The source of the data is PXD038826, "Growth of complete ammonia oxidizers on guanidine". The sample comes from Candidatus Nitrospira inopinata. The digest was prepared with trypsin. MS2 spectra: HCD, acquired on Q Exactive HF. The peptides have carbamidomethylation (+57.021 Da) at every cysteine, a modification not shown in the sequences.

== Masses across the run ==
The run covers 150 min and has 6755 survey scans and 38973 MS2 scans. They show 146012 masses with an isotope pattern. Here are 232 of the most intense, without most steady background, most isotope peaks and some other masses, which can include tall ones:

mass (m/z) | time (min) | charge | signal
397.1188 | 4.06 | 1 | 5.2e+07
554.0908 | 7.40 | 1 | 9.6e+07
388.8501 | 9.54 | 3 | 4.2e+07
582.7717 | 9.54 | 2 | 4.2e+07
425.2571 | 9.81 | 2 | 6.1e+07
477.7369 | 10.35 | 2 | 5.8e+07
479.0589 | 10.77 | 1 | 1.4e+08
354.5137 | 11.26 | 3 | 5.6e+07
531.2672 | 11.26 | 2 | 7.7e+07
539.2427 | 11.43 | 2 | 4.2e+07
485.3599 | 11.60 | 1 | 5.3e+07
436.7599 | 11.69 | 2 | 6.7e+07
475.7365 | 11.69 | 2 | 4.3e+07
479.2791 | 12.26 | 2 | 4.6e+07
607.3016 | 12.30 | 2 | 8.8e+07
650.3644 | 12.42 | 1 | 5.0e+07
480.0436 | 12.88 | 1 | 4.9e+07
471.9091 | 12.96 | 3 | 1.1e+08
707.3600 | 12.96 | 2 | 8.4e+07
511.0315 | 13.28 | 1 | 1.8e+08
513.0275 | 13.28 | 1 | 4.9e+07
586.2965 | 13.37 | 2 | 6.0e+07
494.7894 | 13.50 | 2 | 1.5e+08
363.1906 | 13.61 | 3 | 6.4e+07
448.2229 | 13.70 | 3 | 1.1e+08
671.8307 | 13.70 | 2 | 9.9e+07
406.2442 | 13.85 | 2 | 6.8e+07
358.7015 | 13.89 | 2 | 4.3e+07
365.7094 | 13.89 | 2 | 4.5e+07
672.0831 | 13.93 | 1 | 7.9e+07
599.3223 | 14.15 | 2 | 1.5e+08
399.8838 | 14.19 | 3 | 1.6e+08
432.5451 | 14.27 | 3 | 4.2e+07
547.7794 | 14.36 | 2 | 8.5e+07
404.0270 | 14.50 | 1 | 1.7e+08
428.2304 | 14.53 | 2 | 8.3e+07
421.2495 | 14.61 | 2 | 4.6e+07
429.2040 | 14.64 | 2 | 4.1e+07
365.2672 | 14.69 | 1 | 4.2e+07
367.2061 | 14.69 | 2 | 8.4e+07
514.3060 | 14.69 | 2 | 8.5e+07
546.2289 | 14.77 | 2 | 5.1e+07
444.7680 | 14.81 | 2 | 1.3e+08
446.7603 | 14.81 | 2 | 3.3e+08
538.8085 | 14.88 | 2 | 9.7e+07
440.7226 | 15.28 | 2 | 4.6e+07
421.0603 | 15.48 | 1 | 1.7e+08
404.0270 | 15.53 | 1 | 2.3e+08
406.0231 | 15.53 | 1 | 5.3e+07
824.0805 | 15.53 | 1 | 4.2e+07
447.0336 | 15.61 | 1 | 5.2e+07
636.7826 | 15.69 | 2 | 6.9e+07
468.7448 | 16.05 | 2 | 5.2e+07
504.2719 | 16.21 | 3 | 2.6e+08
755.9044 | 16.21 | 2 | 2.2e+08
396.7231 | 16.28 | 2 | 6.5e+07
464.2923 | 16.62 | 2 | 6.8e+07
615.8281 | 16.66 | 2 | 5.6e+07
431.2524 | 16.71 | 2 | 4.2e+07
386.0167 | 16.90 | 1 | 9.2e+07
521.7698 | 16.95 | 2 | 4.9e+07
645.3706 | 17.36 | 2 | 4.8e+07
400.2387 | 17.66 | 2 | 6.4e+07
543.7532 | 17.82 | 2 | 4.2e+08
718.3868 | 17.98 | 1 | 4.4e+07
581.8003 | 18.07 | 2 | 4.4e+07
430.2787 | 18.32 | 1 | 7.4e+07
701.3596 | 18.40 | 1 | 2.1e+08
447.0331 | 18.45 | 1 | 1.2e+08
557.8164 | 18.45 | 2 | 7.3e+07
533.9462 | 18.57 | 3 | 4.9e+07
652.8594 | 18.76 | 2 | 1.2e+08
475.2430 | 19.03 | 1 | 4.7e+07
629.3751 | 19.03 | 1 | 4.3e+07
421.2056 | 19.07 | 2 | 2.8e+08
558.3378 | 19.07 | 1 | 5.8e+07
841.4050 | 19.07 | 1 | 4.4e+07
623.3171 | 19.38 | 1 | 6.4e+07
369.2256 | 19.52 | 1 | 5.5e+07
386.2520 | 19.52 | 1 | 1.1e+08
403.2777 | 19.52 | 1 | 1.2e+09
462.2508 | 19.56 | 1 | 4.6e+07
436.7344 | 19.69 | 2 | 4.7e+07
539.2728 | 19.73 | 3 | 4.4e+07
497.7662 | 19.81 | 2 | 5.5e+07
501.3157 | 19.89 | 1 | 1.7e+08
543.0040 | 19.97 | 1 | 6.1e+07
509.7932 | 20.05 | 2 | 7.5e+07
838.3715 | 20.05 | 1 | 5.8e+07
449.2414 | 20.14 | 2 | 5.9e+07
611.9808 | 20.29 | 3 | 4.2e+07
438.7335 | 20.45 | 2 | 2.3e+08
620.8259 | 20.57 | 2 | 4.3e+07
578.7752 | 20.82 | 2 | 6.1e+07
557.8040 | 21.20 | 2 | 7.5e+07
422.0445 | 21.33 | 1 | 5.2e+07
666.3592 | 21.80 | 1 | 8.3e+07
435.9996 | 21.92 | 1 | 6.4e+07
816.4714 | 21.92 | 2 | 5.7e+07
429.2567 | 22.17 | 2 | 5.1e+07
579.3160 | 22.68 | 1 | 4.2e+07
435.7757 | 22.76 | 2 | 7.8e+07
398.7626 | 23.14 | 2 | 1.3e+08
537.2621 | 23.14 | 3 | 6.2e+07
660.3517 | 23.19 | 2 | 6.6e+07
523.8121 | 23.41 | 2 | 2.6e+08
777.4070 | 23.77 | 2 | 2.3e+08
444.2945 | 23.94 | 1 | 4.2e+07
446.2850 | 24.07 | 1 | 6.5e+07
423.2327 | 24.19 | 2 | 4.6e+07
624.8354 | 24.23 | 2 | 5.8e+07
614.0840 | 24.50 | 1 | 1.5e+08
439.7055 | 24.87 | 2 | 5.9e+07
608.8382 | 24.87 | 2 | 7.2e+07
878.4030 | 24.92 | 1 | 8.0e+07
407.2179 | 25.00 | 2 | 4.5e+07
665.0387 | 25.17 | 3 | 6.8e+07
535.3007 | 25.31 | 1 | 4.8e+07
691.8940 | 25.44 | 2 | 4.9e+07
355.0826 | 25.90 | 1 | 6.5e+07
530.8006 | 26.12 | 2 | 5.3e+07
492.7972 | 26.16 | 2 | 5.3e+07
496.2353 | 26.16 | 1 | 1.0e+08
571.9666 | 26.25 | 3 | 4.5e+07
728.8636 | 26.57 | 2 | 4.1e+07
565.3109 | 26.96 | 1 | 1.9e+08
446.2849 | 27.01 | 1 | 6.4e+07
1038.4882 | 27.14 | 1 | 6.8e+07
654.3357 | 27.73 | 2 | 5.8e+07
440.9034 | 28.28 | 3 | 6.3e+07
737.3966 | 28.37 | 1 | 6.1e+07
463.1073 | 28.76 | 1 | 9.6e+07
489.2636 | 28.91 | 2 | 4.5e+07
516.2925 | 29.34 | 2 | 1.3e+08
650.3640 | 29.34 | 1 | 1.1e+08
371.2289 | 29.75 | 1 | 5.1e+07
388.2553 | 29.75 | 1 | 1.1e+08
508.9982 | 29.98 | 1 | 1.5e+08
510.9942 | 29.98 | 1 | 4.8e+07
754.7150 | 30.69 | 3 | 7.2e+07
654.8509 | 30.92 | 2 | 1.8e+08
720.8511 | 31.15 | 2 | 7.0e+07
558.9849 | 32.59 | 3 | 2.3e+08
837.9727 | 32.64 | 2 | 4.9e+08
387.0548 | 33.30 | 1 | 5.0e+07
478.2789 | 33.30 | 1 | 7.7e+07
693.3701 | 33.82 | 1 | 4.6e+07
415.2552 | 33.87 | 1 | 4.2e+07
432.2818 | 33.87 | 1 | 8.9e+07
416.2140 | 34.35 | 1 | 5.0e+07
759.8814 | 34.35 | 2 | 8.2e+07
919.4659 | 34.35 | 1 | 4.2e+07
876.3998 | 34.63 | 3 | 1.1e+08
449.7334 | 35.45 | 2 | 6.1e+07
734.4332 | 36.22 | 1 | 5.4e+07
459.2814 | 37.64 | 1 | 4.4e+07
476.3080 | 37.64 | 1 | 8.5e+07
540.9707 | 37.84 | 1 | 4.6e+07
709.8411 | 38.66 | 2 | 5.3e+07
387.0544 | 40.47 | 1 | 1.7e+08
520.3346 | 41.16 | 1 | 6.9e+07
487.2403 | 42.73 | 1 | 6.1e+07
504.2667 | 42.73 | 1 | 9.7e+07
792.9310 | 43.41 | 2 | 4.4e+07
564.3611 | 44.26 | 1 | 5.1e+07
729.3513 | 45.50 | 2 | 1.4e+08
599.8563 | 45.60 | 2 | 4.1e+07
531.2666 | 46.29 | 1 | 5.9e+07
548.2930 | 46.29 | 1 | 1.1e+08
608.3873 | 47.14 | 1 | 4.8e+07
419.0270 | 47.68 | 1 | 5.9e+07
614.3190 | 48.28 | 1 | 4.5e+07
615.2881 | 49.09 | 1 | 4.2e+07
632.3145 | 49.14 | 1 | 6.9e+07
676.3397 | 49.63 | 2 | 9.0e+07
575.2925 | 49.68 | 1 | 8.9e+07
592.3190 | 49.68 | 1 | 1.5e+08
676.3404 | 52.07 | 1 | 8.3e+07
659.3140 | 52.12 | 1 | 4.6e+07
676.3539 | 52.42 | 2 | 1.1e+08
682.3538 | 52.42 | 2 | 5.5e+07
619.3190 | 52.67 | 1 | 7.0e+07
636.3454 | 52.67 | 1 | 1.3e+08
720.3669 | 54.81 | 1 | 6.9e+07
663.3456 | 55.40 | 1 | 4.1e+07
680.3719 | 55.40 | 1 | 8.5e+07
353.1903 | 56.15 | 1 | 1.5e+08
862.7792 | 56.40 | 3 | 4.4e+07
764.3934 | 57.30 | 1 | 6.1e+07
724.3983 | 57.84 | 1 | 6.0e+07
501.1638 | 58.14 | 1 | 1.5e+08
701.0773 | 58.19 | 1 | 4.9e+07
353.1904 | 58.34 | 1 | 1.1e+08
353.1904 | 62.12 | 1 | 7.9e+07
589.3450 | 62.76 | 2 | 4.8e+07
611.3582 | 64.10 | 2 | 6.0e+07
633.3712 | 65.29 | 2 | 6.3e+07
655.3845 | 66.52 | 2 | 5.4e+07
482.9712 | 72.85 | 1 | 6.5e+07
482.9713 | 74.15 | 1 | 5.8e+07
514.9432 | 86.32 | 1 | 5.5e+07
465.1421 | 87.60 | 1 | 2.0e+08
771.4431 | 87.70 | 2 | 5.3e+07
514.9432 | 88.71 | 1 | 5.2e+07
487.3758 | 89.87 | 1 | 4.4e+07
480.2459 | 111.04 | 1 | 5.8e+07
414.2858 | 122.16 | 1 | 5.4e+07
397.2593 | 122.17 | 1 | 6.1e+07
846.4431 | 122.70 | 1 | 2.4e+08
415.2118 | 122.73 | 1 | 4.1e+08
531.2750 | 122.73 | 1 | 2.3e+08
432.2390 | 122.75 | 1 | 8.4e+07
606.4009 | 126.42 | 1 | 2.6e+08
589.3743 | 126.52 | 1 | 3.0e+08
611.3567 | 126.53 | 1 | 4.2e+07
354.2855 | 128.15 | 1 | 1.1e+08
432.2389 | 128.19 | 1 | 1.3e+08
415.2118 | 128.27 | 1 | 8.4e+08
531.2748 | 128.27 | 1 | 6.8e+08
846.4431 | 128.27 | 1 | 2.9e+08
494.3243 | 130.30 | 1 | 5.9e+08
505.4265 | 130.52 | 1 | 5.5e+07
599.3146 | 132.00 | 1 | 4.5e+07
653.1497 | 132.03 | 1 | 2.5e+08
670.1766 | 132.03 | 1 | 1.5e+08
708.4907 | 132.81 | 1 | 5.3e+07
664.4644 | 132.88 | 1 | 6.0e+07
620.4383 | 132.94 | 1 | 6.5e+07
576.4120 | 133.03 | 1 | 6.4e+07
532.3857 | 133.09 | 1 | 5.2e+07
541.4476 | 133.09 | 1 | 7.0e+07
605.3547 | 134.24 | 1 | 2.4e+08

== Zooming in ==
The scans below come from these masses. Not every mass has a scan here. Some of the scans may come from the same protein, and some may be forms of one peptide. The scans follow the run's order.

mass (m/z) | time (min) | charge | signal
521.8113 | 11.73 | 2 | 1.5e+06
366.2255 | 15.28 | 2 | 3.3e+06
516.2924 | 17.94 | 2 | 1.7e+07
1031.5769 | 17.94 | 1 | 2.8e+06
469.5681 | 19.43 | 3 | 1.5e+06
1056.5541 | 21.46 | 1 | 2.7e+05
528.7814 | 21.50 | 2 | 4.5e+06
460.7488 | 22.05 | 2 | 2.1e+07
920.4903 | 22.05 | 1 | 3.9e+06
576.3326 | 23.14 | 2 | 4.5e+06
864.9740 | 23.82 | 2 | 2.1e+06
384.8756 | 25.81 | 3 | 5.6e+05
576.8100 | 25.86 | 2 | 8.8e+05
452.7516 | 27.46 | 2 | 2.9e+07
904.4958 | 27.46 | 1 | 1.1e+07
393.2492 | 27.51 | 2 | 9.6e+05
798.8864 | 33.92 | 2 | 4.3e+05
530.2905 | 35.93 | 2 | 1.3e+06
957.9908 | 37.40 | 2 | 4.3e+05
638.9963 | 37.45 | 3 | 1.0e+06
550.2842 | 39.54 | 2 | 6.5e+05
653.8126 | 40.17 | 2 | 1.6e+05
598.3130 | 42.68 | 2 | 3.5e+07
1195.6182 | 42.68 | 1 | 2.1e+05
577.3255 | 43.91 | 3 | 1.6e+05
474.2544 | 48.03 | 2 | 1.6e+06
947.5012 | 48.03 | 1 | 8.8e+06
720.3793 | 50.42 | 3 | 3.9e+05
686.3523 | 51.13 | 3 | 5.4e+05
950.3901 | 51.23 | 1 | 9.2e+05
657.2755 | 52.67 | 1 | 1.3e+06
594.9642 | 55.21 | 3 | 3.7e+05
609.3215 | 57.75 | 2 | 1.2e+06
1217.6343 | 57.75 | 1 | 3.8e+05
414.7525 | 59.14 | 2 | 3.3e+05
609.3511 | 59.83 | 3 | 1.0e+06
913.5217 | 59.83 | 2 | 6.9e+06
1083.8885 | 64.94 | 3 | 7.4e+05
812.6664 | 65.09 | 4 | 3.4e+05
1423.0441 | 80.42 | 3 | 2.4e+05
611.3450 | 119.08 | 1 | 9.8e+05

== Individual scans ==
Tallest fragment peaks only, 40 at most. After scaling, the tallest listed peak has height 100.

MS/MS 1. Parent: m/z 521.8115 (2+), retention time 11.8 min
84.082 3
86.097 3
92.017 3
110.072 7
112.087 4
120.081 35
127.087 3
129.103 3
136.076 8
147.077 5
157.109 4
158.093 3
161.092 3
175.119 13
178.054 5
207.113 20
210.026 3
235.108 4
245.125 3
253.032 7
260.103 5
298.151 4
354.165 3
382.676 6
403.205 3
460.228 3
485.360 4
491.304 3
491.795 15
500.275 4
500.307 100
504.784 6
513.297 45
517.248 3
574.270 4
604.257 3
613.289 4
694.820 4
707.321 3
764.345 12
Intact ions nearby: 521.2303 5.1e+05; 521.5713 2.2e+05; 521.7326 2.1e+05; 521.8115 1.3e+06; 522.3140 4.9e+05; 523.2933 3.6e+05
Best candidate: RVSGLPK[+43.0058]SR
Probability: 35%
Also possible: something else 65%
Fragment ions: 513.297 prec-NH3++ | 175.119 y_1+ | 112.087 immonium R-NH3 | 157.109 y_1-H2O+ | 158.093 y_1-NH3+ | 245.125 y_2-NH3+ | 86.097 immonium L/I

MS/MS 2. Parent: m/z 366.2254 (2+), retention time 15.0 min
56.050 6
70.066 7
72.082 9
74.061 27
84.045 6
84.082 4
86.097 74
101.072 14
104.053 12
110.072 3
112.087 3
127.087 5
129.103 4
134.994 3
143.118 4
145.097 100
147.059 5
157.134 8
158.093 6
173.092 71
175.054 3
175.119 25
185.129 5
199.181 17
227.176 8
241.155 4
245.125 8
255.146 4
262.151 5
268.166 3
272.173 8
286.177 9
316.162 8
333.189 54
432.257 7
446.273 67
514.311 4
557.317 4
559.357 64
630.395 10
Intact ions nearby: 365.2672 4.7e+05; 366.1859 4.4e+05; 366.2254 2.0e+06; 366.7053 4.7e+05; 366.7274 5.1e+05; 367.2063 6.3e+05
Best candidate: TALLASR
Probability: 99%
Fragment ions: 145.097 a_2+ | 86.097 immonium L/I | 173.092 b_2+ | 446.273 y_4+ | 559.357 y_5+ | 333.189 y_3+ | 74.061 a_1+ | 175.119 y_1+ | 199.181 int LL-CO | 630.395 y_6+ | 286.177 b_3+ | 245.125 y_2-NH3+ | 157.134 int AL-CO | 316.162 y_3-NH3+ | 227.176 int LL | 158.093 y_1-NH3+ | 185.129 int AL | 262.151 y_2+ | 112.087 immonium R-NH3 | 268.166 b_3-H2O+

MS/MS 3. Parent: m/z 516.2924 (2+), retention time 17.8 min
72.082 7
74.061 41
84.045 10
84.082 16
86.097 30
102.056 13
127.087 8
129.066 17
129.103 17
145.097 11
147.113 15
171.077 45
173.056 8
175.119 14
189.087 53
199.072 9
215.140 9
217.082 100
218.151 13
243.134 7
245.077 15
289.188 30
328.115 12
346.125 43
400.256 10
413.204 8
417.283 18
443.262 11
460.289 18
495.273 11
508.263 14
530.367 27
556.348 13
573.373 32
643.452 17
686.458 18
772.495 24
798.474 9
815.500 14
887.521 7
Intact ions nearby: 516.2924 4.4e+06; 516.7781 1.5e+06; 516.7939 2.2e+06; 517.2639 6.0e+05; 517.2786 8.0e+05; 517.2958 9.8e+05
Best candidate: TDEIIK[+43.0058]AAK
Probability: 90%
Fragment ions: 217.082 b_2+ | 189.087 a_2+ | 346.125 b_3+ | 74.061 a_1+ | 573.373 y_5+ | 86.097 immonium L/I | 289.188 y_3+ | 686.458 y_6+ | 460.289 y_4+ | 129.103 y_1-H2O+ | 84.082 immonium K-NH3 | 245.077 int DE | 147.113 y_1+ | 815.500 y_7+ | 556.348 y_5-NH3+ | 218.151 y_2+ | 102.056 immonium E | 328.115 b_3-H2O+ | 443.262 y_4-NH3+ | 84.045 immonium E-H2O | 199.072 b_2-H2O+ | 798.474 y_7-NH3+ | 215.140 int EI-CO | 243.134 int EI

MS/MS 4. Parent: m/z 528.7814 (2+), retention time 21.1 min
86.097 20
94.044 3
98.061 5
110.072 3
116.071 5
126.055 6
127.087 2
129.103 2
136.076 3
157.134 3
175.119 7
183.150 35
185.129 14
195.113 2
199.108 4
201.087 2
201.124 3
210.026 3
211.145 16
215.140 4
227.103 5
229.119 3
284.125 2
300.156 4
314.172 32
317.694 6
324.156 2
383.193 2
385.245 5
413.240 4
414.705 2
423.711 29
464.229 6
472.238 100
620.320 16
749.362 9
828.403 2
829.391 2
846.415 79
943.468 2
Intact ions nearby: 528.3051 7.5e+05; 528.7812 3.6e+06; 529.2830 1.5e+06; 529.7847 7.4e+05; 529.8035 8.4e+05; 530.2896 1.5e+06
Best candidate: LPPEGVAMSR
Probability: 99%
Fragment ions: 472.238 y_9++ | 846.415 y_8+ | 183.150 a_2+ | 423.711 y_8++ | 86.097 immonium L/I | 620.320 y_6+ | 211.145 b_2+ | 749.362 y_7+ | 175.119 y_1+ | 464.229 y_4+ | 227.103 int PE | 199.108 int PE-CO | 828.403 y_8-H2O+ | 943.468 y_9+ | 284.125 int PEG | 195.113 int PP | 324.156 int PPE | 414.705 y_8-H2O++ | 383.193 int PEGV | 829.391 y_8-NH3+

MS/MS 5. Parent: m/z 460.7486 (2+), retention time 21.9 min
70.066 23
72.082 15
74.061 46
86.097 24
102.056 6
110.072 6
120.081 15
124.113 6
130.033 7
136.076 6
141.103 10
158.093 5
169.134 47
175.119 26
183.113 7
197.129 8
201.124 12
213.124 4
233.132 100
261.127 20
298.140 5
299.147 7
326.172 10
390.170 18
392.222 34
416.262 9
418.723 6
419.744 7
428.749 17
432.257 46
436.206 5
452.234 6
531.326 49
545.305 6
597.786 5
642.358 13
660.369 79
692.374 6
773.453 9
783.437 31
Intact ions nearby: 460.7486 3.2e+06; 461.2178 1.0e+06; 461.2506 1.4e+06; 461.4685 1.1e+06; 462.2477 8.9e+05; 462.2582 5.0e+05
Best candidate: M[+15.9949]IEVGSLR
Probability: 99%
Fragment ions: 233.132 a_2+ | 660.369 y_6+ | 531.326 y_5+ | 432.257 y_4+ | 175.119 y_1+ | 86.097 immonium L/I | 261.127 b_2+ | 390.170 b_3+ | 428.749 prec-CH4SO++ | 72.082 immonium V | 642.358 y_6-H2O+ | 201.124 int SL | 326.172 b_3-CH4SO+ | 773.453 y_7+ | 197.129 b_2-CH4SO+ | 183.113 int SL-H2O | 452.234 prec-NH3++ | 102.056 immonium E | 158.093 y_1-NH3+

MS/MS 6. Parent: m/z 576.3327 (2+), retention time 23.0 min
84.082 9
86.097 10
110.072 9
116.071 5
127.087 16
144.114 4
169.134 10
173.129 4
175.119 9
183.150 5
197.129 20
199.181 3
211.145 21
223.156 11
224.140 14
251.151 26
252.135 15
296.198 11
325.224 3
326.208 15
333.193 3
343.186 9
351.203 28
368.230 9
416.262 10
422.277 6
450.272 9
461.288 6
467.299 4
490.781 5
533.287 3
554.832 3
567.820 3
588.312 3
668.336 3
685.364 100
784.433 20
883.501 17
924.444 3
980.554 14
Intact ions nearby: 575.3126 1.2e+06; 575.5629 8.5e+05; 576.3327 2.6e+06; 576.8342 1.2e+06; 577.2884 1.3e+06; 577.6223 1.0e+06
Best candidate: K[+43.0058]PVVPGDQLR
Probability: 50%
Also possible: [+43.0058]-KPVVPGDQLR 40%
Positional isomers that this scan does not fully resolve.
Fragment ions for the leading candidate: 685.364 y_6+ | 351.203 b_3-NH3+ | 251.151 b_2-H2O+ | 197.129 int PV | 784.433 y_7+ | 883.501 y_8+ | 252.135 b_2-NH3+ | 980.554 y_9+ | 296.198 int PVV | 86.097 immonium L/I | 169.134 int PV-CO | 416.262 y_3+ | 450.272 b_4-NH3+ | 343.186 y_6++ | 368.230 b_3+ | 175.119 y_1+ | 490.781 y_9++ | 467.299 b_4+ | 144.114 a_1+ | 668.336 y_6-NH3+ | 588.312 y_5+ | 567.820 prec-NH3++

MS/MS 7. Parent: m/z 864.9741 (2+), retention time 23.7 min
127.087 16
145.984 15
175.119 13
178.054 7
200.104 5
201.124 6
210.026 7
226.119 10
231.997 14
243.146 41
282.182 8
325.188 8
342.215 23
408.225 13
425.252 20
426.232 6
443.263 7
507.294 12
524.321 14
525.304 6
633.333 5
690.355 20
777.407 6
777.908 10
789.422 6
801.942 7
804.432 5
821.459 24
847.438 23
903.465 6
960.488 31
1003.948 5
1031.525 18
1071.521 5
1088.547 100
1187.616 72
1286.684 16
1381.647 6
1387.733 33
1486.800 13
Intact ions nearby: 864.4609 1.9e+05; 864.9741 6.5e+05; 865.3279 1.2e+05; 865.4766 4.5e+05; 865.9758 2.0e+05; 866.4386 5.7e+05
Best candidate: AK[+43.0058]VTVVGAGNVGGTTAQR
Probability: 65%
Also possible: [+43.0058]-AKVTVVGAGNVGGTTAQR 25%
Positional isomers that this scan does not fully resolve.
Fragment ions for the leading candidate: 1088.547 y_12+ | 1187.616 y_13+ | 243.146 b_2+ | 1387.733 y_15+ | 960.488 y_10+ | 342.215 b_3+ | 690.355 y_7+ | 425.252 b_4-H2O+ | 1031.525 y_11+ | 1286.684 y_14+ | 524.321 b_5-H2O+ | 1486.800 y_16+ | 175.119 y_1+ | 226.119 b_2-NH3+ | 325.188 b_3-NH3+ | 443.263 b_4+ | 789.422 y_8+ | 525.304 b_5-NH3+ | 903.465 y_9+ | 426.232 b_4-NH3+ | 201.124 int VT | 200.104 int AQ | 633.333 y_6+ | 1071.521 y_12-NH3+

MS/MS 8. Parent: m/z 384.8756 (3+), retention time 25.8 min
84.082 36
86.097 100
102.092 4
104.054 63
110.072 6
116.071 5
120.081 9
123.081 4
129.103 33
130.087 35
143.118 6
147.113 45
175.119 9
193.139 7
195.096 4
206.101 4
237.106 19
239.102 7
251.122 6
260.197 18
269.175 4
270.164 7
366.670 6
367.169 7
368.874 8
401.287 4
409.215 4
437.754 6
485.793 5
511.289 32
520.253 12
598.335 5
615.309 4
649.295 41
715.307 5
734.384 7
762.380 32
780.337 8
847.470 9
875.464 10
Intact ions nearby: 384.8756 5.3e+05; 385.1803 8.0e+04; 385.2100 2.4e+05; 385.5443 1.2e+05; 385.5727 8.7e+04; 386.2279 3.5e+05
Best candidate: MFRTDEIIK
Probability: 99%
Fragment ions: 86.097 immonium L/I | 104.054 immonium M | 147.113 y_1+ | 84.082 immonium K-NH3 | 130.087 y_1-NH3+ | 129.103 y_1-H2O+ | 511.289 y_8++ | 260.197 y_2+ | 520.253 int FRTD | 120.081 immonium F | 780.337 b_6+ | 437.754 y_7++ | 251.122 a_2+

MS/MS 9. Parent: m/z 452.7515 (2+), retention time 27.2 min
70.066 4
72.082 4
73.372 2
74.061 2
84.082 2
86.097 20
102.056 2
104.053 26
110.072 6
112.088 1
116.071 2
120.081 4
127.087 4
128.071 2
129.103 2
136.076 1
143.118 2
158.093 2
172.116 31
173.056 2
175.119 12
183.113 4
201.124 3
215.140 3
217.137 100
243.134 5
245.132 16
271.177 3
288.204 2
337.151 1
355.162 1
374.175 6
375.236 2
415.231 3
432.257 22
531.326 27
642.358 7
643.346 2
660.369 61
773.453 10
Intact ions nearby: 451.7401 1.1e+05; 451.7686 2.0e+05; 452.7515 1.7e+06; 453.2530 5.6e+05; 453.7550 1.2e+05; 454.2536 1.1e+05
Against scan 5, the neutral mass is about 15.99 Da lighter. Shared peaks include that scan's y_1+, y_4+, y_5+, y_6+ and y_7+. Moved by the same mass: scan 5's b_2+ to 245.132, b_3+ to 374.175.
Best candidate: MIEVGSLR
Probability: 99%
Fragment ions: 217.137 a_2+ | 660.369 y_6+ | 531.326 y_5+ | 104.053 immonium M | 432.257 y_4+ | 86.097 immonium L/I | 245.132 b_2+ | 175.119 y_1+ | 773.453 y_7+ | 642.358 y_6-H2O+ | 374.175 b_3+ | 243.134 int IE | 183.113 int SL-H2O | 72.082 immonium V | 215.140 int IE-CO | 201.124 int SL | 415.231 y_4-NH3+ | 271.177 y_2-NH3+ | 158.093 y_1-NH3+ | 288.204 y_2+ | 102.056 immonium E | 643.346 y_6-NH3+ | 375.236 y_3+ | 112.088 immonium R-NH3

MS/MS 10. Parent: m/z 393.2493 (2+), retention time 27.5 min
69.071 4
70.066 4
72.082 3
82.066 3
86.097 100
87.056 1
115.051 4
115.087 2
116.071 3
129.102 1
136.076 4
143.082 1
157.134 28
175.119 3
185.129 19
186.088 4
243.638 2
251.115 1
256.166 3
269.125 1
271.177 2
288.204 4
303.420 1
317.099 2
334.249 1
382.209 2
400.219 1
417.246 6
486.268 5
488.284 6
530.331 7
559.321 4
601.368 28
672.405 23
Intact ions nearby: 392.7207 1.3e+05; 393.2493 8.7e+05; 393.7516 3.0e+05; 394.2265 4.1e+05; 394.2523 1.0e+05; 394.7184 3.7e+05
Best candidate: IAALERL
Probability: 80%
Also possible: IAAIERL 20%
I/L variants: identical fragment masses.
Fragment ions for the leading candidate: 86.097 immonium L/I | 157.134 a_2+ | 601.368 y_5+ | 672.405 y_6+ | 185.129 b_2+ | 530.331 y_4+ | 417.246 y_3+ | 288.204 y_2+ | 256.166 b_3+ | 115.087 int AA-CO | 271.177 y_2-NH3+ | 143.082 int AA | 400.219 y_3-NH3+

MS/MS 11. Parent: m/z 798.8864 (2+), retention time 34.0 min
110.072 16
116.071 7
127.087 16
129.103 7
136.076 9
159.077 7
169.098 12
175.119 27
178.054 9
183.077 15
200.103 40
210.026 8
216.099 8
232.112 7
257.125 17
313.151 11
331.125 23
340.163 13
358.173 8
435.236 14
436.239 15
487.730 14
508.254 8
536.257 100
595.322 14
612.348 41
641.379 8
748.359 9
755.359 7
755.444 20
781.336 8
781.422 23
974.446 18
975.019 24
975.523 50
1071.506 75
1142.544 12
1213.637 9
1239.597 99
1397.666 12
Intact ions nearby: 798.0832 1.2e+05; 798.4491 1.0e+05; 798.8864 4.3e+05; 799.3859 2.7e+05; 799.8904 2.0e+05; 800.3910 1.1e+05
Best candidate: AQGTPAPPEMAQWGR
Probability: 99%
Fragment ions: 536.257 y_9++ | 1239.597 y_11+ | 1071.506 y_9+ | 200.103 b_2+ | 175.119 y_1+ | 974.446 y_8+ | 257.125 b_3+ | 183.077 b_2-NH3+ | 487.730 y_8++ | 340.163 b_4-H2O+ | 1397.666 y_13+ | 1142.544 y_10+ | 169.098 int PA | 748.359 y_6+ | 358.173 b_4+ | 508.254 b_6-H2O+ | 159.077 int GT

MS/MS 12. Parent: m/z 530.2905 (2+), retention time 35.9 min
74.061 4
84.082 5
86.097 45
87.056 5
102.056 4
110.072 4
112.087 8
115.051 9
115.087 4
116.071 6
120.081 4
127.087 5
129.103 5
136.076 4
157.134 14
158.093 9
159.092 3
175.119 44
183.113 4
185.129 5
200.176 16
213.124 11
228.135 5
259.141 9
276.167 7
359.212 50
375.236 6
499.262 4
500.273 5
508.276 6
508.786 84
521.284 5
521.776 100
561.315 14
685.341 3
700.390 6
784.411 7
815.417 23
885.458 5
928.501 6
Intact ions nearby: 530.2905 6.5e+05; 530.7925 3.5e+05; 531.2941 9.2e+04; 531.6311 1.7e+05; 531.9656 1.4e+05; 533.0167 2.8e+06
Best candidate: [+43.0058]-AIDRWVTR
Probability: 85%
Also possible: something else 15%
Fragment ions: 521.776 prec-NH3++ | 359.212 y_5++ | 86.097 immonium L/I | 175.119 y_1+ | 815.417 y_6-NH3+ | 561.315 y_4+ | 259.141 y_2-NH3+ | 158.093 y_1-NH3+ | 115.051 b_1+ | 112.087 immonium R-NH3 | 276.167 y_2+ | 784.411 b_6+ | 375.236 y_3+ | 700.390 y_5-NH3+ | 928.501 y_7-NH3+ | 521.284 prec-H2O++ | 87.056 a_1+ | 228.135 b_2+ | 885.458 b_7+ | 499.262 b_4+ | 74.061 immonium T | 159.092 immonium W | 685.341 b_5+

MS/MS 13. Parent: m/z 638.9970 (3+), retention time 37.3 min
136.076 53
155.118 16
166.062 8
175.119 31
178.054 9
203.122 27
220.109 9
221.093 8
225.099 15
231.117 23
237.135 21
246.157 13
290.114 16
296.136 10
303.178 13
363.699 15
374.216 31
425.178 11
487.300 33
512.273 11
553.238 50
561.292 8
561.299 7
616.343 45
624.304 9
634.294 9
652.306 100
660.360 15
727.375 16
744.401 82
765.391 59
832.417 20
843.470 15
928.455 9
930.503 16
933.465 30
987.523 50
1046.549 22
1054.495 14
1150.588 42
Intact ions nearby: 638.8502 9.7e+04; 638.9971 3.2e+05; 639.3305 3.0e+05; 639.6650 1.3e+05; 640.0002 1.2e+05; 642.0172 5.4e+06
Best candidate: SHAEQVIYGSVQEIAQR
Probability: 99%
Fragment ions: 652.306 b_6+ | 744.401 y_6+ | 765.391 b_7+ | 136.076 immonium Y | 553.238 b_5+ | 987.523 y_9+ | 616.343 y_5+ | 1150.588 y_10+ | 487.300 y_4+ | 374.216 y_3+ | 175.119 y_1+ | 727.375 y_6-NH3+ | 930.503 y_8+ | 843.470 y_7+ | 363.699 y_6-H2O++ | 225.099 b_2+ | 1054.495 b_10-H2O+ | 303.178 y_2+ | 425.178 b_4+ | 296.136 b_3+ | 928.455 b_8+ | 634.294 b_6-H2O+ | 221.093 int YG

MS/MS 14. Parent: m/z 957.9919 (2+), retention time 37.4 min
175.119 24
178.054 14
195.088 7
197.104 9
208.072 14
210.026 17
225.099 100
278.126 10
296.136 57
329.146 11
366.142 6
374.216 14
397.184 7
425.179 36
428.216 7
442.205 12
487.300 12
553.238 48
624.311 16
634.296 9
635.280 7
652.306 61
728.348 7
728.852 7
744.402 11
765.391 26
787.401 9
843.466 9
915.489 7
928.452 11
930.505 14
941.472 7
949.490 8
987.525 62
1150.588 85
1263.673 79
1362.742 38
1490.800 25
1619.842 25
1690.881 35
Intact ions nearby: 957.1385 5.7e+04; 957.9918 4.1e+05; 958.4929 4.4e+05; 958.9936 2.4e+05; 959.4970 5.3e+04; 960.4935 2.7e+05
Same neutral mass as scan 13, in a different charge state and at about the same time. The peaks in common include that scan's y_1+, y_3+, y_4+, y_6+, y_7+, y_8+, y_9+ and y_10+.
Best candidate: SHAEQVIYGSVQEIAQR
Probability: 99%
Fragment ions: 225.099 b_2+ | 1150.588 y_10+ | 1263.673 y_11+ | 987.525 y_9+ | 652.306 b_6+ | 296.136 b_3+ | 553.238 b_5+ | 1362.742 y_12+ | 425.179 b_4+ | 1690.881 y_15+ | 765.391 b_7+ | 1619.842 y_14+ | 1490.800 y_13+ | 175.119 y_1+ | 624.311 a_6+ | 374.216 y_3+ | 930.505 y_8+ | 487.300 y_4+ | 928.452 b_8+ | 329.146 int AEQ | 744.402 y_6+ | 278.126 b_3-H2O+ | 843.466 y_7+ | 197.104 a_2+ | 634.296 b_6-H2O+ | 428.216 int AEQV | 635.280 b_6-NH3+ | 397.184 a_4+

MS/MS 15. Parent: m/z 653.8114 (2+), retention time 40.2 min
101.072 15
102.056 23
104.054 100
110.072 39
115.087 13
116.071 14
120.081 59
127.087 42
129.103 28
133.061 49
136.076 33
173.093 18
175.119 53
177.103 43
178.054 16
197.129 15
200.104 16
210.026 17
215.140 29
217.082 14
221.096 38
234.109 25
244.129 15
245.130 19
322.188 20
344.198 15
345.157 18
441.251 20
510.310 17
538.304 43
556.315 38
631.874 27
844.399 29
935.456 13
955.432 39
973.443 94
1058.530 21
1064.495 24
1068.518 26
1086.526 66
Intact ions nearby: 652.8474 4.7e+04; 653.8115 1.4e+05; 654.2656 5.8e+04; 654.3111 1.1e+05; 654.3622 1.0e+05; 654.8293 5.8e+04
Best candidate: ELCARVDELMA
Probability: 75%
Also possible: something else 25%
Fragment ions: 104.054 immonium M | 973.443 b_8+ | 1086.526 b_9+ | 955.432 b_8-H2O+ | 221.096 y_2+ | 215.140 a_2+ | 844.399 b_7+ | 1068.518 b_9-H2O+ | 1064.495 y_9+ | 102.056 a_1+ | 1058.530 a_9+ | 345.157 int LCA

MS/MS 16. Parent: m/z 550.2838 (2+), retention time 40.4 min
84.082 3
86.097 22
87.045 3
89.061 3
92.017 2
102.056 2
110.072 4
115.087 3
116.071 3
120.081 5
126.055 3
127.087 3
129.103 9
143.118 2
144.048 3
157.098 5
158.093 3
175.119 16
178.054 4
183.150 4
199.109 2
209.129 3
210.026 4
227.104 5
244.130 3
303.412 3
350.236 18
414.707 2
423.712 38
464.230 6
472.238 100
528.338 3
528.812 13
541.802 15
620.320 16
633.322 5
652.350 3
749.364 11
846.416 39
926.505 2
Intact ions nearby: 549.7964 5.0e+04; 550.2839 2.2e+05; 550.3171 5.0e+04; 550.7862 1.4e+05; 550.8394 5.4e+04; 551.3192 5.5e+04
Compared with scan 4, the neutral mass is about 43.00 Da heavier. Shared peaks include scan 4's y_1+, y_4+, y_6+, y_7+, y_8+, y_8++ and y_9++.
Best candidate: [+43.0058]-LPPEGVAMSR
Probability: 90%
Fragment ions: 472.238 y_9++ | 846.416 y_8+ | 423.712 y_8++ | 86.097 immonium L/I | 175.119 y_1+ | 620.320 y_6+ | 749.364 y_7+ | 129.103 a_1+ | 464.230 y_4+ | 227.104 int PE | 157.098 b_1+ | 158.093 y_1-NH3+ | 414.707 y_8-H2O++ | 102.056 immonium E | 199.109 int PE-CO

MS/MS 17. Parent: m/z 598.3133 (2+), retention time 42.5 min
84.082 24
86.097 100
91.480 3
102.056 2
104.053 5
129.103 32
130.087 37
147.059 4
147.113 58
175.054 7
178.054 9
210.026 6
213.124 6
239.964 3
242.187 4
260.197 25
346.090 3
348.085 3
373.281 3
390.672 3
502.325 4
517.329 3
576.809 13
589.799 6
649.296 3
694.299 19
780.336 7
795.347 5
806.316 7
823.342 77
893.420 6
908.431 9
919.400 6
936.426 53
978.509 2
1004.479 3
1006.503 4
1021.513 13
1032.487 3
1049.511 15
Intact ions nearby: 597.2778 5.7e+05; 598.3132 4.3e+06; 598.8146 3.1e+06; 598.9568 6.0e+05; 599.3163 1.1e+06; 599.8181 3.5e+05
Compared with scan 8, this peptide measures about 43.01 Da heavier. Recurring here: that scan's y_1+ and y_2+. Moved by the same mass: scan 8's b_6+ to 823.342.
Best candidate: [+43.0058]-MFRTDEIIK
Probability: 90%
Fragment ions: 86.097 immonium L/I | 823.342 b_6+ | 147.113 y_1+ | 936.426 b_7+ | 130.087 y_1-NH3+ | 129.103 y_1-H2O+ | 260.197 y_2+ | 84.082 immonium K-NH3 | 694.299 b_5+ | 1049.511 b_8+ | 1021.513 a_8+ | 908.431 a_7+ | 806.316 b_6-NH3+ | 175.054 b_1+ | 589.799 prec-NH3++ | 919.400 b_7-NH3+ | 795.347 a_6+ | 104.053 immonium M | 242.187 y_2-H2O+ | 147.059 a_1+ | 502.325 y_4+ | 373.281 y_3+ | 1032.487 b_8-NH3+ | 102.056 immonium E

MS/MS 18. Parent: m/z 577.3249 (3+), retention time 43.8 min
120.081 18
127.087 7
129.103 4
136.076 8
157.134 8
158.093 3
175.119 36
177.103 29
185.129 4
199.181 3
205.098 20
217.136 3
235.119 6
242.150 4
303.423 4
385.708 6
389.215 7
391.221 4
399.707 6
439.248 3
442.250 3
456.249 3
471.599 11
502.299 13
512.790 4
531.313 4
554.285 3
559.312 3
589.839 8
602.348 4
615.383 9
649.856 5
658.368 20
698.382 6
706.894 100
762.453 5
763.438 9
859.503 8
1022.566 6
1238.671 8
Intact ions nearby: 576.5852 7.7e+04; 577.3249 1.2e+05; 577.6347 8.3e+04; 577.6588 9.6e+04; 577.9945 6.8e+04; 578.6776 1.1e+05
Best candidate: GFLPHRYPFLLVDR
Probability: 99%
Fragment ions: 706.894 y_11++ | 175.119 y_1+ | 177.103 a_2+ | 658.368 y_10++ | 205.098 b_2+ | 120.081 immonium F | 502.299 y_4+ | 471.599 y_11+++ | 763.438 y_12++ | 615.383 y_5+ | 589.839 y_9++ | 859.503 y_7+ | 136.076 immonium Y | 389.215 y_3+ | 235.119 int PH | 698.382 y_11-NH3++ | 1022.566 y_8+ | 762.453 y_6+ | 649.856 y_10-NH3++ | 391.221 int PHR | 158.093 y_1-NH3+ | 554.285 int PHRY

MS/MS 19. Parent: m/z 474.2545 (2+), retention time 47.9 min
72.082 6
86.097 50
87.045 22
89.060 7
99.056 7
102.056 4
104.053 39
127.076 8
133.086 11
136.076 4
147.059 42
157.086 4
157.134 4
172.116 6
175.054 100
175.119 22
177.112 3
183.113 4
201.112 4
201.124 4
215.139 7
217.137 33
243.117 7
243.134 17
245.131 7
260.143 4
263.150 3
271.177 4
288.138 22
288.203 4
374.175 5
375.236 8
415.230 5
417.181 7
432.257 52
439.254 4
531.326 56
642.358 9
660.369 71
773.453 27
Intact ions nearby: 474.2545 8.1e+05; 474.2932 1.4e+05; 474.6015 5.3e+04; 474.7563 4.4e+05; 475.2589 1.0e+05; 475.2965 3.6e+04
Compared with scan 9, the neutral mass is about 43.01 Da heavier. Shared peaks include scan 9's y_1+, y_2+, y_3+, y_4+, y_5+, y_6+ and y_7+. Shifted by that mass: that scan's b_2+ to 288.138, b_3+ to 417.181.
Best candidate: [+43.0058]-MIEVGSLR
Probability: 90%
Fragment ions: 175.054 b_1+ | 660.369 y_6+ | 531.326 y_5+ | 432.257 y_4+ | 86.097 immonium L/I | 147.059 a_1+ | 104.053 immonium M | 773.453 y_7+ | 288.138 b_2+ | 175.119 y_1+ | 243.134 int IE | 642.358 y_6-H2O+ | 375.236 y_3+ | 417.181 b_3+ | 215.139 int IE-CO | 72.082 immonium V | 415.230 y_4-NH3+ | 271.177 y_2-NH3+ | 102.056 immonium E | 183.113 int SL-H2O | 288.203 y_2+ | 260.143 a_2+ | 201.124 int SL

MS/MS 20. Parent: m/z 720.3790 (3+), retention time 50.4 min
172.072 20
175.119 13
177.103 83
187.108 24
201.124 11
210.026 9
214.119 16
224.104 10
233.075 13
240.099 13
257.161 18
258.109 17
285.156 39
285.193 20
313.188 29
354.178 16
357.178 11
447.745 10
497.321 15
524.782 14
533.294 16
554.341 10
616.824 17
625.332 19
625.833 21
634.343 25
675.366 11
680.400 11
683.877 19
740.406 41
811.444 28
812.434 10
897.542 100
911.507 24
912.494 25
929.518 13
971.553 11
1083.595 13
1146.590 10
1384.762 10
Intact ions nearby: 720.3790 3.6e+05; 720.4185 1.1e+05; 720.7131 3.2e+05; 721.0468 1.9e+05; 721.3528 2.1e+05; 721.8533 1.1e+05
Best candidate: Q[+0.9840]RSDIRAFPILSEWFHR
Probability: 45%
Also possible: something else 55%
Fragment ions: 625.332 y_15+++ | 175.119 y_1+

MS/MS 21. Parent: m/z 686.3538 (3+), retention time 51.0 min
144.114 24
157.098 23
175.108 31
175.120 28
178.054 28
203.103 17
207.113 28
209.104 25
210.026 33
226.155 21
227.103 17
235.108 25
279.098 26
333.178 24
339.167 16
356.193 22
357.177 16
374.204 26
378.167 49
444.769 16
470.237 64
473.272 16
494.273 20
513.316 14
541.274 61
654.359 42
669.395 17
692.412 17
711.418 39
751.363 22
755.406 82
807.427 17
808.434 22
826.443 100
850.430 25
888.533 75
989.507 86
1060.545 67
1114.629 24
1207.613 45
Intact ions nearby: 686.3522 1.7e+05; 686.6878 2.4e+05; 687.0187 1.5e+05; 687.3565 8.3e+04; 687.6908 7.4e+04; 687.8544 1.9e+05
Best candidate: TTK[+43.0058]VYDVFAYATLAHADK
Probability: 80%
Also possible: [+43.0058]-TTKVYDVFAYATLAHADK 10%
Positional isomers that this scan does not fully resolve.
Fragment ions for the leading candidate: 826.443 y_8+ | 989.507 y_9+ | 755.406 y_7+ | 1060.545 y_10+ | 470.237 y_4+ | 541.274 y_5+ | 378.167 int VYD | 1207.613 y_11+ | 654.359 y_6+ | 175.108 a_2+ | 207.113 int AY-CO | 279.098 int YD | 374.204 b_3+ | 209.104 int AH | 850.430 b_7+ | 235.108 int AY | 333.178 y_3+ | 751.363 b_6+ | 356.193 b_3-H2O+ | 808.434 y_8-H2O+ | 203.103 b_2+ | 473.272 b_4+ | 357.177 b_3-NH3+

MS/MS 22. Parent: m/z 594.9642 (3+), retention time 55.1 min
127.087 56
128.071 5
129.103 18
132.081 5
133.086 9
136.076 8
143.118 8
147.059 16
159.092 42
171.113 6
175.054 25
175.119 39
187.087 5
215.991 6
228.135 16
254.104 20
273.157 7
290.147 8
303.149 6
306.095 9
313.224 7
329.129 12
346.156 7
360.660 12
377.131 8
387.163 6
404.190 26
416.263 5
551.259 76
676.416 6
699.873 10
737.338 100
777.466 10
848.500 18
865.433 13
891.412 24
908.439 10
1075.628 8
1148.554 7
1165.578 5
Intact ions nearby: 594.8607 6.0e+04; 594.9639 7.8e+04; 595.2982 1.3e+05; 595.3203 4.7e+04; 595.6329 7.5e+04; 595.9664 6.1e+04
Best candidate: not identified

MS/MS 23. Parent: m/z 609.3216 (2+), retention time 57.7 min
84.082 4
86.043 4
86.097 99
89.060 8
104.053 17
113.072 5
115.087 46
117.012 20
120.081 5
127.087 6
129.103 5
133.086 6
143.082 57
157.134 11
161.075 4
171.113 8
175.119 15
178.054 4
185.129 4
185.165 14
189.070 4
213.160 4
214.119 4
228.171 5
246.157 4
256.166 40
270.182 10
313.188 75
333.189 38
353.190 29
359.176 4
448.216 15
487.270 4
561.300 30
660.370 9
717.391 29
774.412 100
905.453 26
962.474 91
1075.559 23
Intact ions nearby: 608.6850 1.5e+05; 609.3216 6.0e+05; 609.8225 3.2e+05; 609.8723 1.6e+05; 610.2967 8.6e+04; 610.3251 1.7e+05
Best candidate: [+43.0058]-VIGMGGVLDSAR
Probability: 85%
Also possible: something else 15%
Fragment ions: 774.412 y_8+ | 86.097 immonium L/I | 962.474 y_10+ | 313.188 b_3+ | 143.082 b_1+ | 115.087 a_1+ | 256.166 b_2+ | 333.189 y_3+ | 561.300 y_5+ | 717.391 y_7+ | 905.453 y_9+ | 1075.559 y_11+ | 104.053 immonium M | 175.119 y_1+ | 448.216 y_4+ | 185.165 int VL-CO | 270.182 int GVL | 660.370 y_6+ | 171.113 int IG | 228.171 a_2+ | 161.075 int GM-CO | 213.160 int VL | 189.070 int GM | 246.157 y_2+ | 214.119 int GGV | 359.176 int IGMG

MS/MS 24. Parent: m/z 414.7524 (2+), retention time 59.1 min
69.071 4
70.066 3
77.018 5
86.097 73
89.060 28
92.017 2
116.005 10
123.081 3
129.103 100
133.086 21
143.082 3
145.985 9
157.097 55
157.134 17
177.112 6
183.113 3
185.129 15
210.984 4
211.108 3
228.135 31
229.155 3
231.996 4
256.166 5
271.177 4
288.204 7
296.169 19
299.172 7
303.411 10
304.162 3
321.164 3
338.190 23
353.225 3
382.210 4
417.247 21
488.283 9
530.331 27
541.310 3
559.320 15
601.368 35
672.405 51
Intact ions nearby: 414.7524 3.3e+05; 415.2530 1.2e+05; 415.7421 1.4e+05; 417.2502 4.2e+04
Best candidate: [+43.0058]-IAALERL
Probability: 80%
Also possible: [+43.0058]-IAAIERL 5%; something else 15%
I/L variants: identical fragment masses.
Fragment ions for the leading candidate: 129.103 a_1+ | 86.097 immonium L/I | 157.097 b_1+ | 672.405 y_6+ | 601.368 y_5+ | 228.135 b_2+ | 530.331 y_4+ | 417.247 y_3+ | 157.134 int AL-CO | 185.129 int AL | 288.204 y_2+ | 299.172 b_3+ | 256.166 int AAL | 271.177 a_3+ | 143.082 int AA

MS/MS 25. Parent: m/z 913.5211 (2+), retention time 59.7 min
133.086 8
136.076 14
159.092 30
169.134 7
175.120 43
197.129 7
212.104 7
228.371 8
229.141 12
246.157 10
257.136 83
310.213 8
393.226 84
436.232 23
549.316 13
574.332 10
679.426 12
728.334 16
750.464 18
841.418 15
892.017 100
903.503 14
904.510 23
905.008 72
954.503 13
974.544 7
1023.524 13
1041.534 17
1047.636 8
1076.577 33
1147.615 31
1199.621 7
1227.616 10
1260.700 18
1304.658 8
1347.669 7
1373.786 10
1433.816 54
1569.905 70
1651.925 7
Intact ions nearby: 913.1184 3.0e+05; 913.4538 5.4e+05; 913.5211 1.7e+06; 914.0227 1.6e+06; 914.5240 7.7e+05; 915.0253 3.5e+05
Best candidate: [+43.0058]-GRPVLIAPSILSADFAR
Probability: 85%
Also possible: something else 15%
Fragment ions: 393.226 y_3+ | 257.136 b_2+ | 905.008 prec-NH3++ | 1569.905 y_15+ | 1433.816 b_14+ | 175.120 y_1+ | 1076.577 y_10+ | 1147.615 y_11+ | 436.232 b_4-NH3+ | 904.510 prec-H2O++ | 1260.700 y_12+ | 750.464 b_7+ | 549.316 b_5-NH3+ | 229.141 a_2+ | 679.426 b_6+ | 246.157 y_2+ | 1373.786 y_13+ | 310.213 int PVL | 1047.636 b_10+ | 169.134 int PV-CO | 1651.925 b_16+ | 197.129 int PV

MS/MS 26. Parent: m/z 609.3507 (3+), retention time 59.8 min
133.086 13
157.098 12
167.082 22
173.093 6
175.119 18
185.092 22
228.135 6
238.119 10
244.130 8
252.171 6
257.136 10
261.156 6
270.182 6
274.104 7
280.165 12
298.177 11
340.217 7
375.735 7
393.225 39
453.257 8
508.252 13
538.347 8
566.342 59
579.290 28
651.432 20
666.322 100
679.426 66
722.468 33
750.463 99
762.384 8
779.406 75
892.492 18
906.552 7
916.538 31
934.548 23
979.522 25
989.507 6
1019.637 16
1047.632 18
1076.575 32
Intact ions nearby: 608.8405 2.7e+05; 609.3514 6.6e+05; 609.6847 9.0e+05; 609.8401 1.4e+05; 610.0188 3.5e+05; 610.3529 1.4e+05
The same neutral mass as scan 25, at another charge and at about the same time. The peaks in common include scan 25's b_2+, b_6+, b_7+, b_10+, y_1+, y_3+ and y_10+.
Best candidate: [+43.0058]-GRPVLIAPSILSADFAR
Probability: 80%
Also possible: something else 20%
Fragment ions: 666.322 y_6+ | 750.463 b_7+ | 779.406 y_7+ | 679.426 b_6+ | 566.342 b_5+ | 393.225 y_3+ | 722.468 a_7+ | 1076.575 y_10+ | 916.538 b_9-H2O+ | 579.290 y_5+ | 979.522 y_9+ | 934.548 b_9+ | 185.092 int PS | 167.082 int PS-H2O | 651.432 a_6+ | 892.492 y_8+ | 175.119 y_1+ | 1047.632 b_10+ | 1019.637 a_10+ | 508.252 y_4+ | 280.165 int PSI-H2O | 157.098 int PS-CO | 298.177 int PSI | 257.136 b_2+ | 762.384 y_7-NH3+ | 453.257 b_4+ | 538.347 a_5+ | 375.735 b_7++ | 274.104 int SAD | 906.552 a_9+ | 340.217 b_6++

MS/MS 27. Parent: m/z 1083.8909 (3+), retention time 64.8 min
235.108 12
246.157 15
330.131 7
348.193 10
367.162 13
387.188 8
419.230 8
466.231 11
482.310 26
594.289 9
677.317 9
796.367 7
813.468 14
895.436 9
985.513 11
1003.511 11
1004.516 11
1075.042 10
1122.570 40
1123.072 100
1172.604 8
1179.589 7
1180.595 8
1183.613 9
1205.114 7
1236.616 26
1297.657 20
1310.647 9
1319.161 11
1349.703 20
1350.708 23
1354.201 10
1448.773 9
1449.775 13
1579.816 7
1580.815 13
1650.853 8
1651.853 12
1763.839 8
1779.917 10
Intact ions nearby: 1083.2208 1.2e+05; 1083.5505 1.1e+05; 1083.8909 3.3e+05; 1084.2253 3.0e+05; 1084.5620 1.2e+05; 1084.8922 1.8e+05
Best candidate: SFIAEELNVPGPDVQ[+0.9840]AMVLGGHGDTMVPLPR selected as M+2
Probability: 50%
Also possible: SFIAEELNVPGPDVQAMVLGGHGDTMVPLPR selected as M+3 40%
The 1 Da shift has two readings: isotope or deamidation.
Fragment ions for the leading candidate: 1123.072 y_22++ | 1122.570 y_10+ | 482.310 y_4+ | 1236.616 y_12+ | 1350.708 y_13+ iso1 | 1349.703 y_13+ | 813.468 y_7+ | 1580.815 y_15+ iso1 | 1449.775 y_14+ iso1 | 367.162 int PGPD | 1651.853 y_16+ iso1 | 235.108 b_2+ | 1004.516 b_9+ iso1 | 1003.511 b_9+ | 985.513 y_9+ | 466.231 int PGPDV | 348.193 b_3+ | 677.317 b_6+ | 1448.773 y_14+ | 419.230 b_4+ | 1172.604 y_23++ | 1650.853 y_16+ | 1180.595 y_11+ iso1 | 1579.816 y_15+ | 1179.589 y_11+ | 330.131 int AEE

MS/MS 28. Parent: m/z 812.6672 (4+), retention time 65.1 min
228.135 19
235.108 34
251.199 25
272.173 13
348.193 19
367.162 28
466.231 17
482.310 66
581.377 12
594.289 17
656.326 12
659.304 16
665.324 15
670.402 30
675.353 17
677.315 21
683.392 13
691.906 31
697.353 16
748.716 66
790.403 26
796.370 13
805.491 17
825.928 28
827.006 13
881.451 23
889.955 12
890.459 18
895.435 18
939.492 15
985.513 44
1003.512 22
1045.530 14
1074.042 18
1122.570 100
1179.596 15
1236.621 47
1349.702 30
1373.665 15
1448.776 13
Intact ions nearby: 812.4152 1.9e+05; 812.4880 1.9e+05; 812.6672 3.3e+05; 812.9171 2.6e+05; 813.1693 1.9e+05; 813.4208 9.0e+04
Best candidate: SFIAEELNVPGPDVQAMVLGGHGDTMVPLPR selected as M+1
Probability: 99%
Fragment ions: 1122.570 y_10+ | 482.310 y_4+ | 748.716 y_22+++ | 1236.621 y_12+ | 985.513 y_9+ | 235.108 b_2+ | 1349.702 y_13+ | 367.162 int PGPD | 825.928 y_16++ | 790.403 b_7+ | 881.451 y_17-NH3++ | 1003.512 b_9+ | 677.315 b_6+ | 348.193 b_3+ | 228.135 int LN | 890.459 y_17++ iso1 | 1074.042 y_21++ | 675.353 y_13++ | 466.231 int PGPDV | 594.289 int PGPDVQ | 697.353 y_20+++ | 659.304 b_6-H2O+ | 939.492 y_18++ | 1179.596 y_11+ | 1045.530 y_20++ | 1448.776 y_14+ | 272.173 y_2+ | 889.955 y_17++ | 581.377 y_5+

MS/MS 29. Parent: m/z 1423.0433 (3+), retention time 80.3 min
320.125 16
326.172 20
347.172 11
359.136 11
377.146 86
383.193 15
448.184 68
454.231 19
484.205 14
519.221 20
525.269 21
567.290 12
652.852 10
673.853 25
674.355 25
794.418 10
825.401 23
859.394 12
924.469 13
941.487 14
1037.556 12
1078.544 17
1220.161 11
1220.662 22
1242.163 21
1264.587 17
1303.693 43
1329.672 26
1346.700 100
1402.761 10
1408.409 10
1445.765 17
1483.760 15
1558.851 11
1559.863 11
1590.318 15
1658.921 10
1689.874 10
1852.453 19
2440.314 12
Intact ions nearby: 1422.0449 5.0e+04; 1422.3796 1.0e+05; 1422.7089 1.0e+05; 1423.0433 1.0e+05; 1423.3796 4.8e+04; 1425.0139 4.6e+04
Best candidate: unassigned

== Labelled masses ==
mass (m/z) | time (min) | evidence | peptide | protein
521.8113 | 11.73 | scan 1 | RVSGLPK[+43.0058]SR (only a guess) | mdh, if the peptide is right
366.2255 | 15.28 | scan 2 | TALLASR | Urate oxidase N-terminal domain-containing protein (A0A0S4KWG3)
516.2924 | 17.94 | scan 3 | TDEIIK[+43.0058]AAK | amoA
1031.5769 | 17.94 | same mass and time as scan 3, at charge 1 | TDEIIK[+43.0058]AAK | amoA
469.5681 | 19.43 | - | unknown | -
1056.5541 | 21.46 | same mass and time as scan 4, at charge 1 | LPPEGVAMSR | amoA
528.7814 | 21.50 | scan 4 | LPPEGVAMSR | amoA
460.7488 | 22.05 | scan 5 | M[+15.9949]IEVGSLR | amoA
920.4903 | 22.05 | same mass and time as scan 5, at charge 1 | M[+15.9949]IEVGSLR | amoA
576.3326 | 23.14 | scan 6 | K[+43.0058]PVVPGDQLR (site uncertain) | fabZ
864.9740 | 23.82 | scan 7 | AK[+43.0058]VTVVGAGNVGGTTAQR (site uncertain) | mdh
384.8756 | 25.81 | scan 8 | MFRTDEIIK | amoA
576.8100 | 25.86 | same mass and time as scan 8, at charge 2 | MFRTDEIIK | amoA
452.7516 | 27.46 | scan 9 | MIEVGSLR | amoA
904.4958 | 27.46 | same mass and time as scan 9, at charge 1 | MIEVGSLR | amoA
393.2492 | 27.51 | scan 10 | IAALERL (I or L uncertain) | htpX
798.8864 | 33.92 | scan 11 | AQGTPAPPEMAQWGR | Urate oxidase N-terminal domain-containing protein (A0A0S4KWG3)
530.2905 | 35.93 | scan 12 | [+43.0058]-AIDRWVTR | htpX
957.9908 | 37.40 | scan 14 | SHAEQVIYGSVQEIAQR | htpX
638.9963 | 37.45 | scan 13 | SHAEQVIYGSVQEIAQR | htpX
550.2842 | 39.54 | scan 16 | [+43.0058]-LPPEGVAMSR | amoA
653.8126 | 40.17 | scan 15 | ELCARVDELMA (uncertain) | mdh, if the peptide is right
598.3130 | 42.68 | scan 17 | [+43.0058]-MFRTDEIIK | amoA
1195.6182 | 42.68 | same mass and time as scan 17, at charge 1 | [+43.0058]-MFRTDEIIK | amoA
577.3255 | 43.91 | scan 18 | GFLPHRYPFLLVDR | fabZ
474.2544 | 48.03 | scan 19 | [+43.0058]-MIEVGSLR | amoA
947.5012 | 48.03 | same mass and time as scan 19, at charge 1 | [+43.0058]-MIEVGSLR | amoA
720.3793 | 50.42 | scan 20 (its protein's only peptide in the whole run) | Q[+0.9840]RSDIRAFPILSEWFHR (only a guess) | Putative Dimethylargininase (A0A0S4KUW5), if the peptide is right (rests on one peptide)
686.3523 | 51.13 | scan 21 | TTK[+43.0058]VYDVFAYATLAHADK (site uncertain) | amoA
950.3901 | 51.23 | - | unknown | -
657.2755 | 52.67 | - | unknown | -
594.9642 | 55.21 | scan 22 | unknown | -
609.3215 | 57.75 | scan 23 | [+43.0058]-VIGMGGVLDSAR | mdh
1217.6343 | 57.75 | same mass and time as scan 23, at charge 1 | [+43.0058]-VIGMGGVLDSAR | mdh
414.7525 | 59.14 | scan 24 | [+43.0058]-IAALERL (I or L uncertain) | htpX
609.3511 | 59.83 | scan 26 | [+43.0058]-GRPVLIAPSILSADFAR (uncertain) | rpe, if the peptide is right
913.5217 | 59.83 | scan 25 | [+43.0058]-GRPVLIAPSILSADFAR | rpe
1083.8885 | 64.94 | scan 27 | SFIAEELNVPGPDVQ[+0.9840]AMVLGGHGDTMVPLPR selected as M+2 (uncertain) | mdh
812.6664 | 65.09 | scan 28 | SFIAEELNVPGPDVQAMVLGGHGDTMVPLPR selected as M+1 | mdh
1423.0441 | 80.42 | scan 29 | unknown | -
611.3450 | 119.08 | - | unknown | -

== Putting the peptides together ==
- Scans 2 and 11: 2 peptides of Urate oxidase N-terminal domain-containing protein (NITINOP_0979, A0A0S4KWG3, Candidatus Nitrospira). These scans cover residues 154-175 of its 195 residues.
- Scans 3, 4, 5, 8, 9, 16, 17, 19 and 21: 5 peptides of Ammonia monooxygenase, subunit A (amoA, A0A0S4KUL9, Candidatus Nitrospira). These scans cover residues 1-22, 203-210 and 256-273 of its 281 residues.
- Scans 6 and 18: 2 peptides of 3-hydroxyacyl-[acyl-carrier-protein] dehydratase FabZ (fabZ, A0A0S4KXY4, Candidatus Nitrospira). These scans cover residues 11-24 and 98-107 of its 153 residues.
- Scans 7, 23, 27 and 28: 3 peptides of Malate dehydrogenase (mdh, A0A0S4KND2, Candidatus Nitrospira). These scans cover residues 32-49, 169-180 and 183-213 of its 340 residues. Scans 1 and 15 may belong here too.
- Scans 10, 12, 13, 14 and 24: 3 peptides of Protease HtpX homolog (htpX, A0A0S4KUW9, Candidatus Nitrospira). These scans cover residues 85-101, 245-252 and 289-295 of its 295 residues.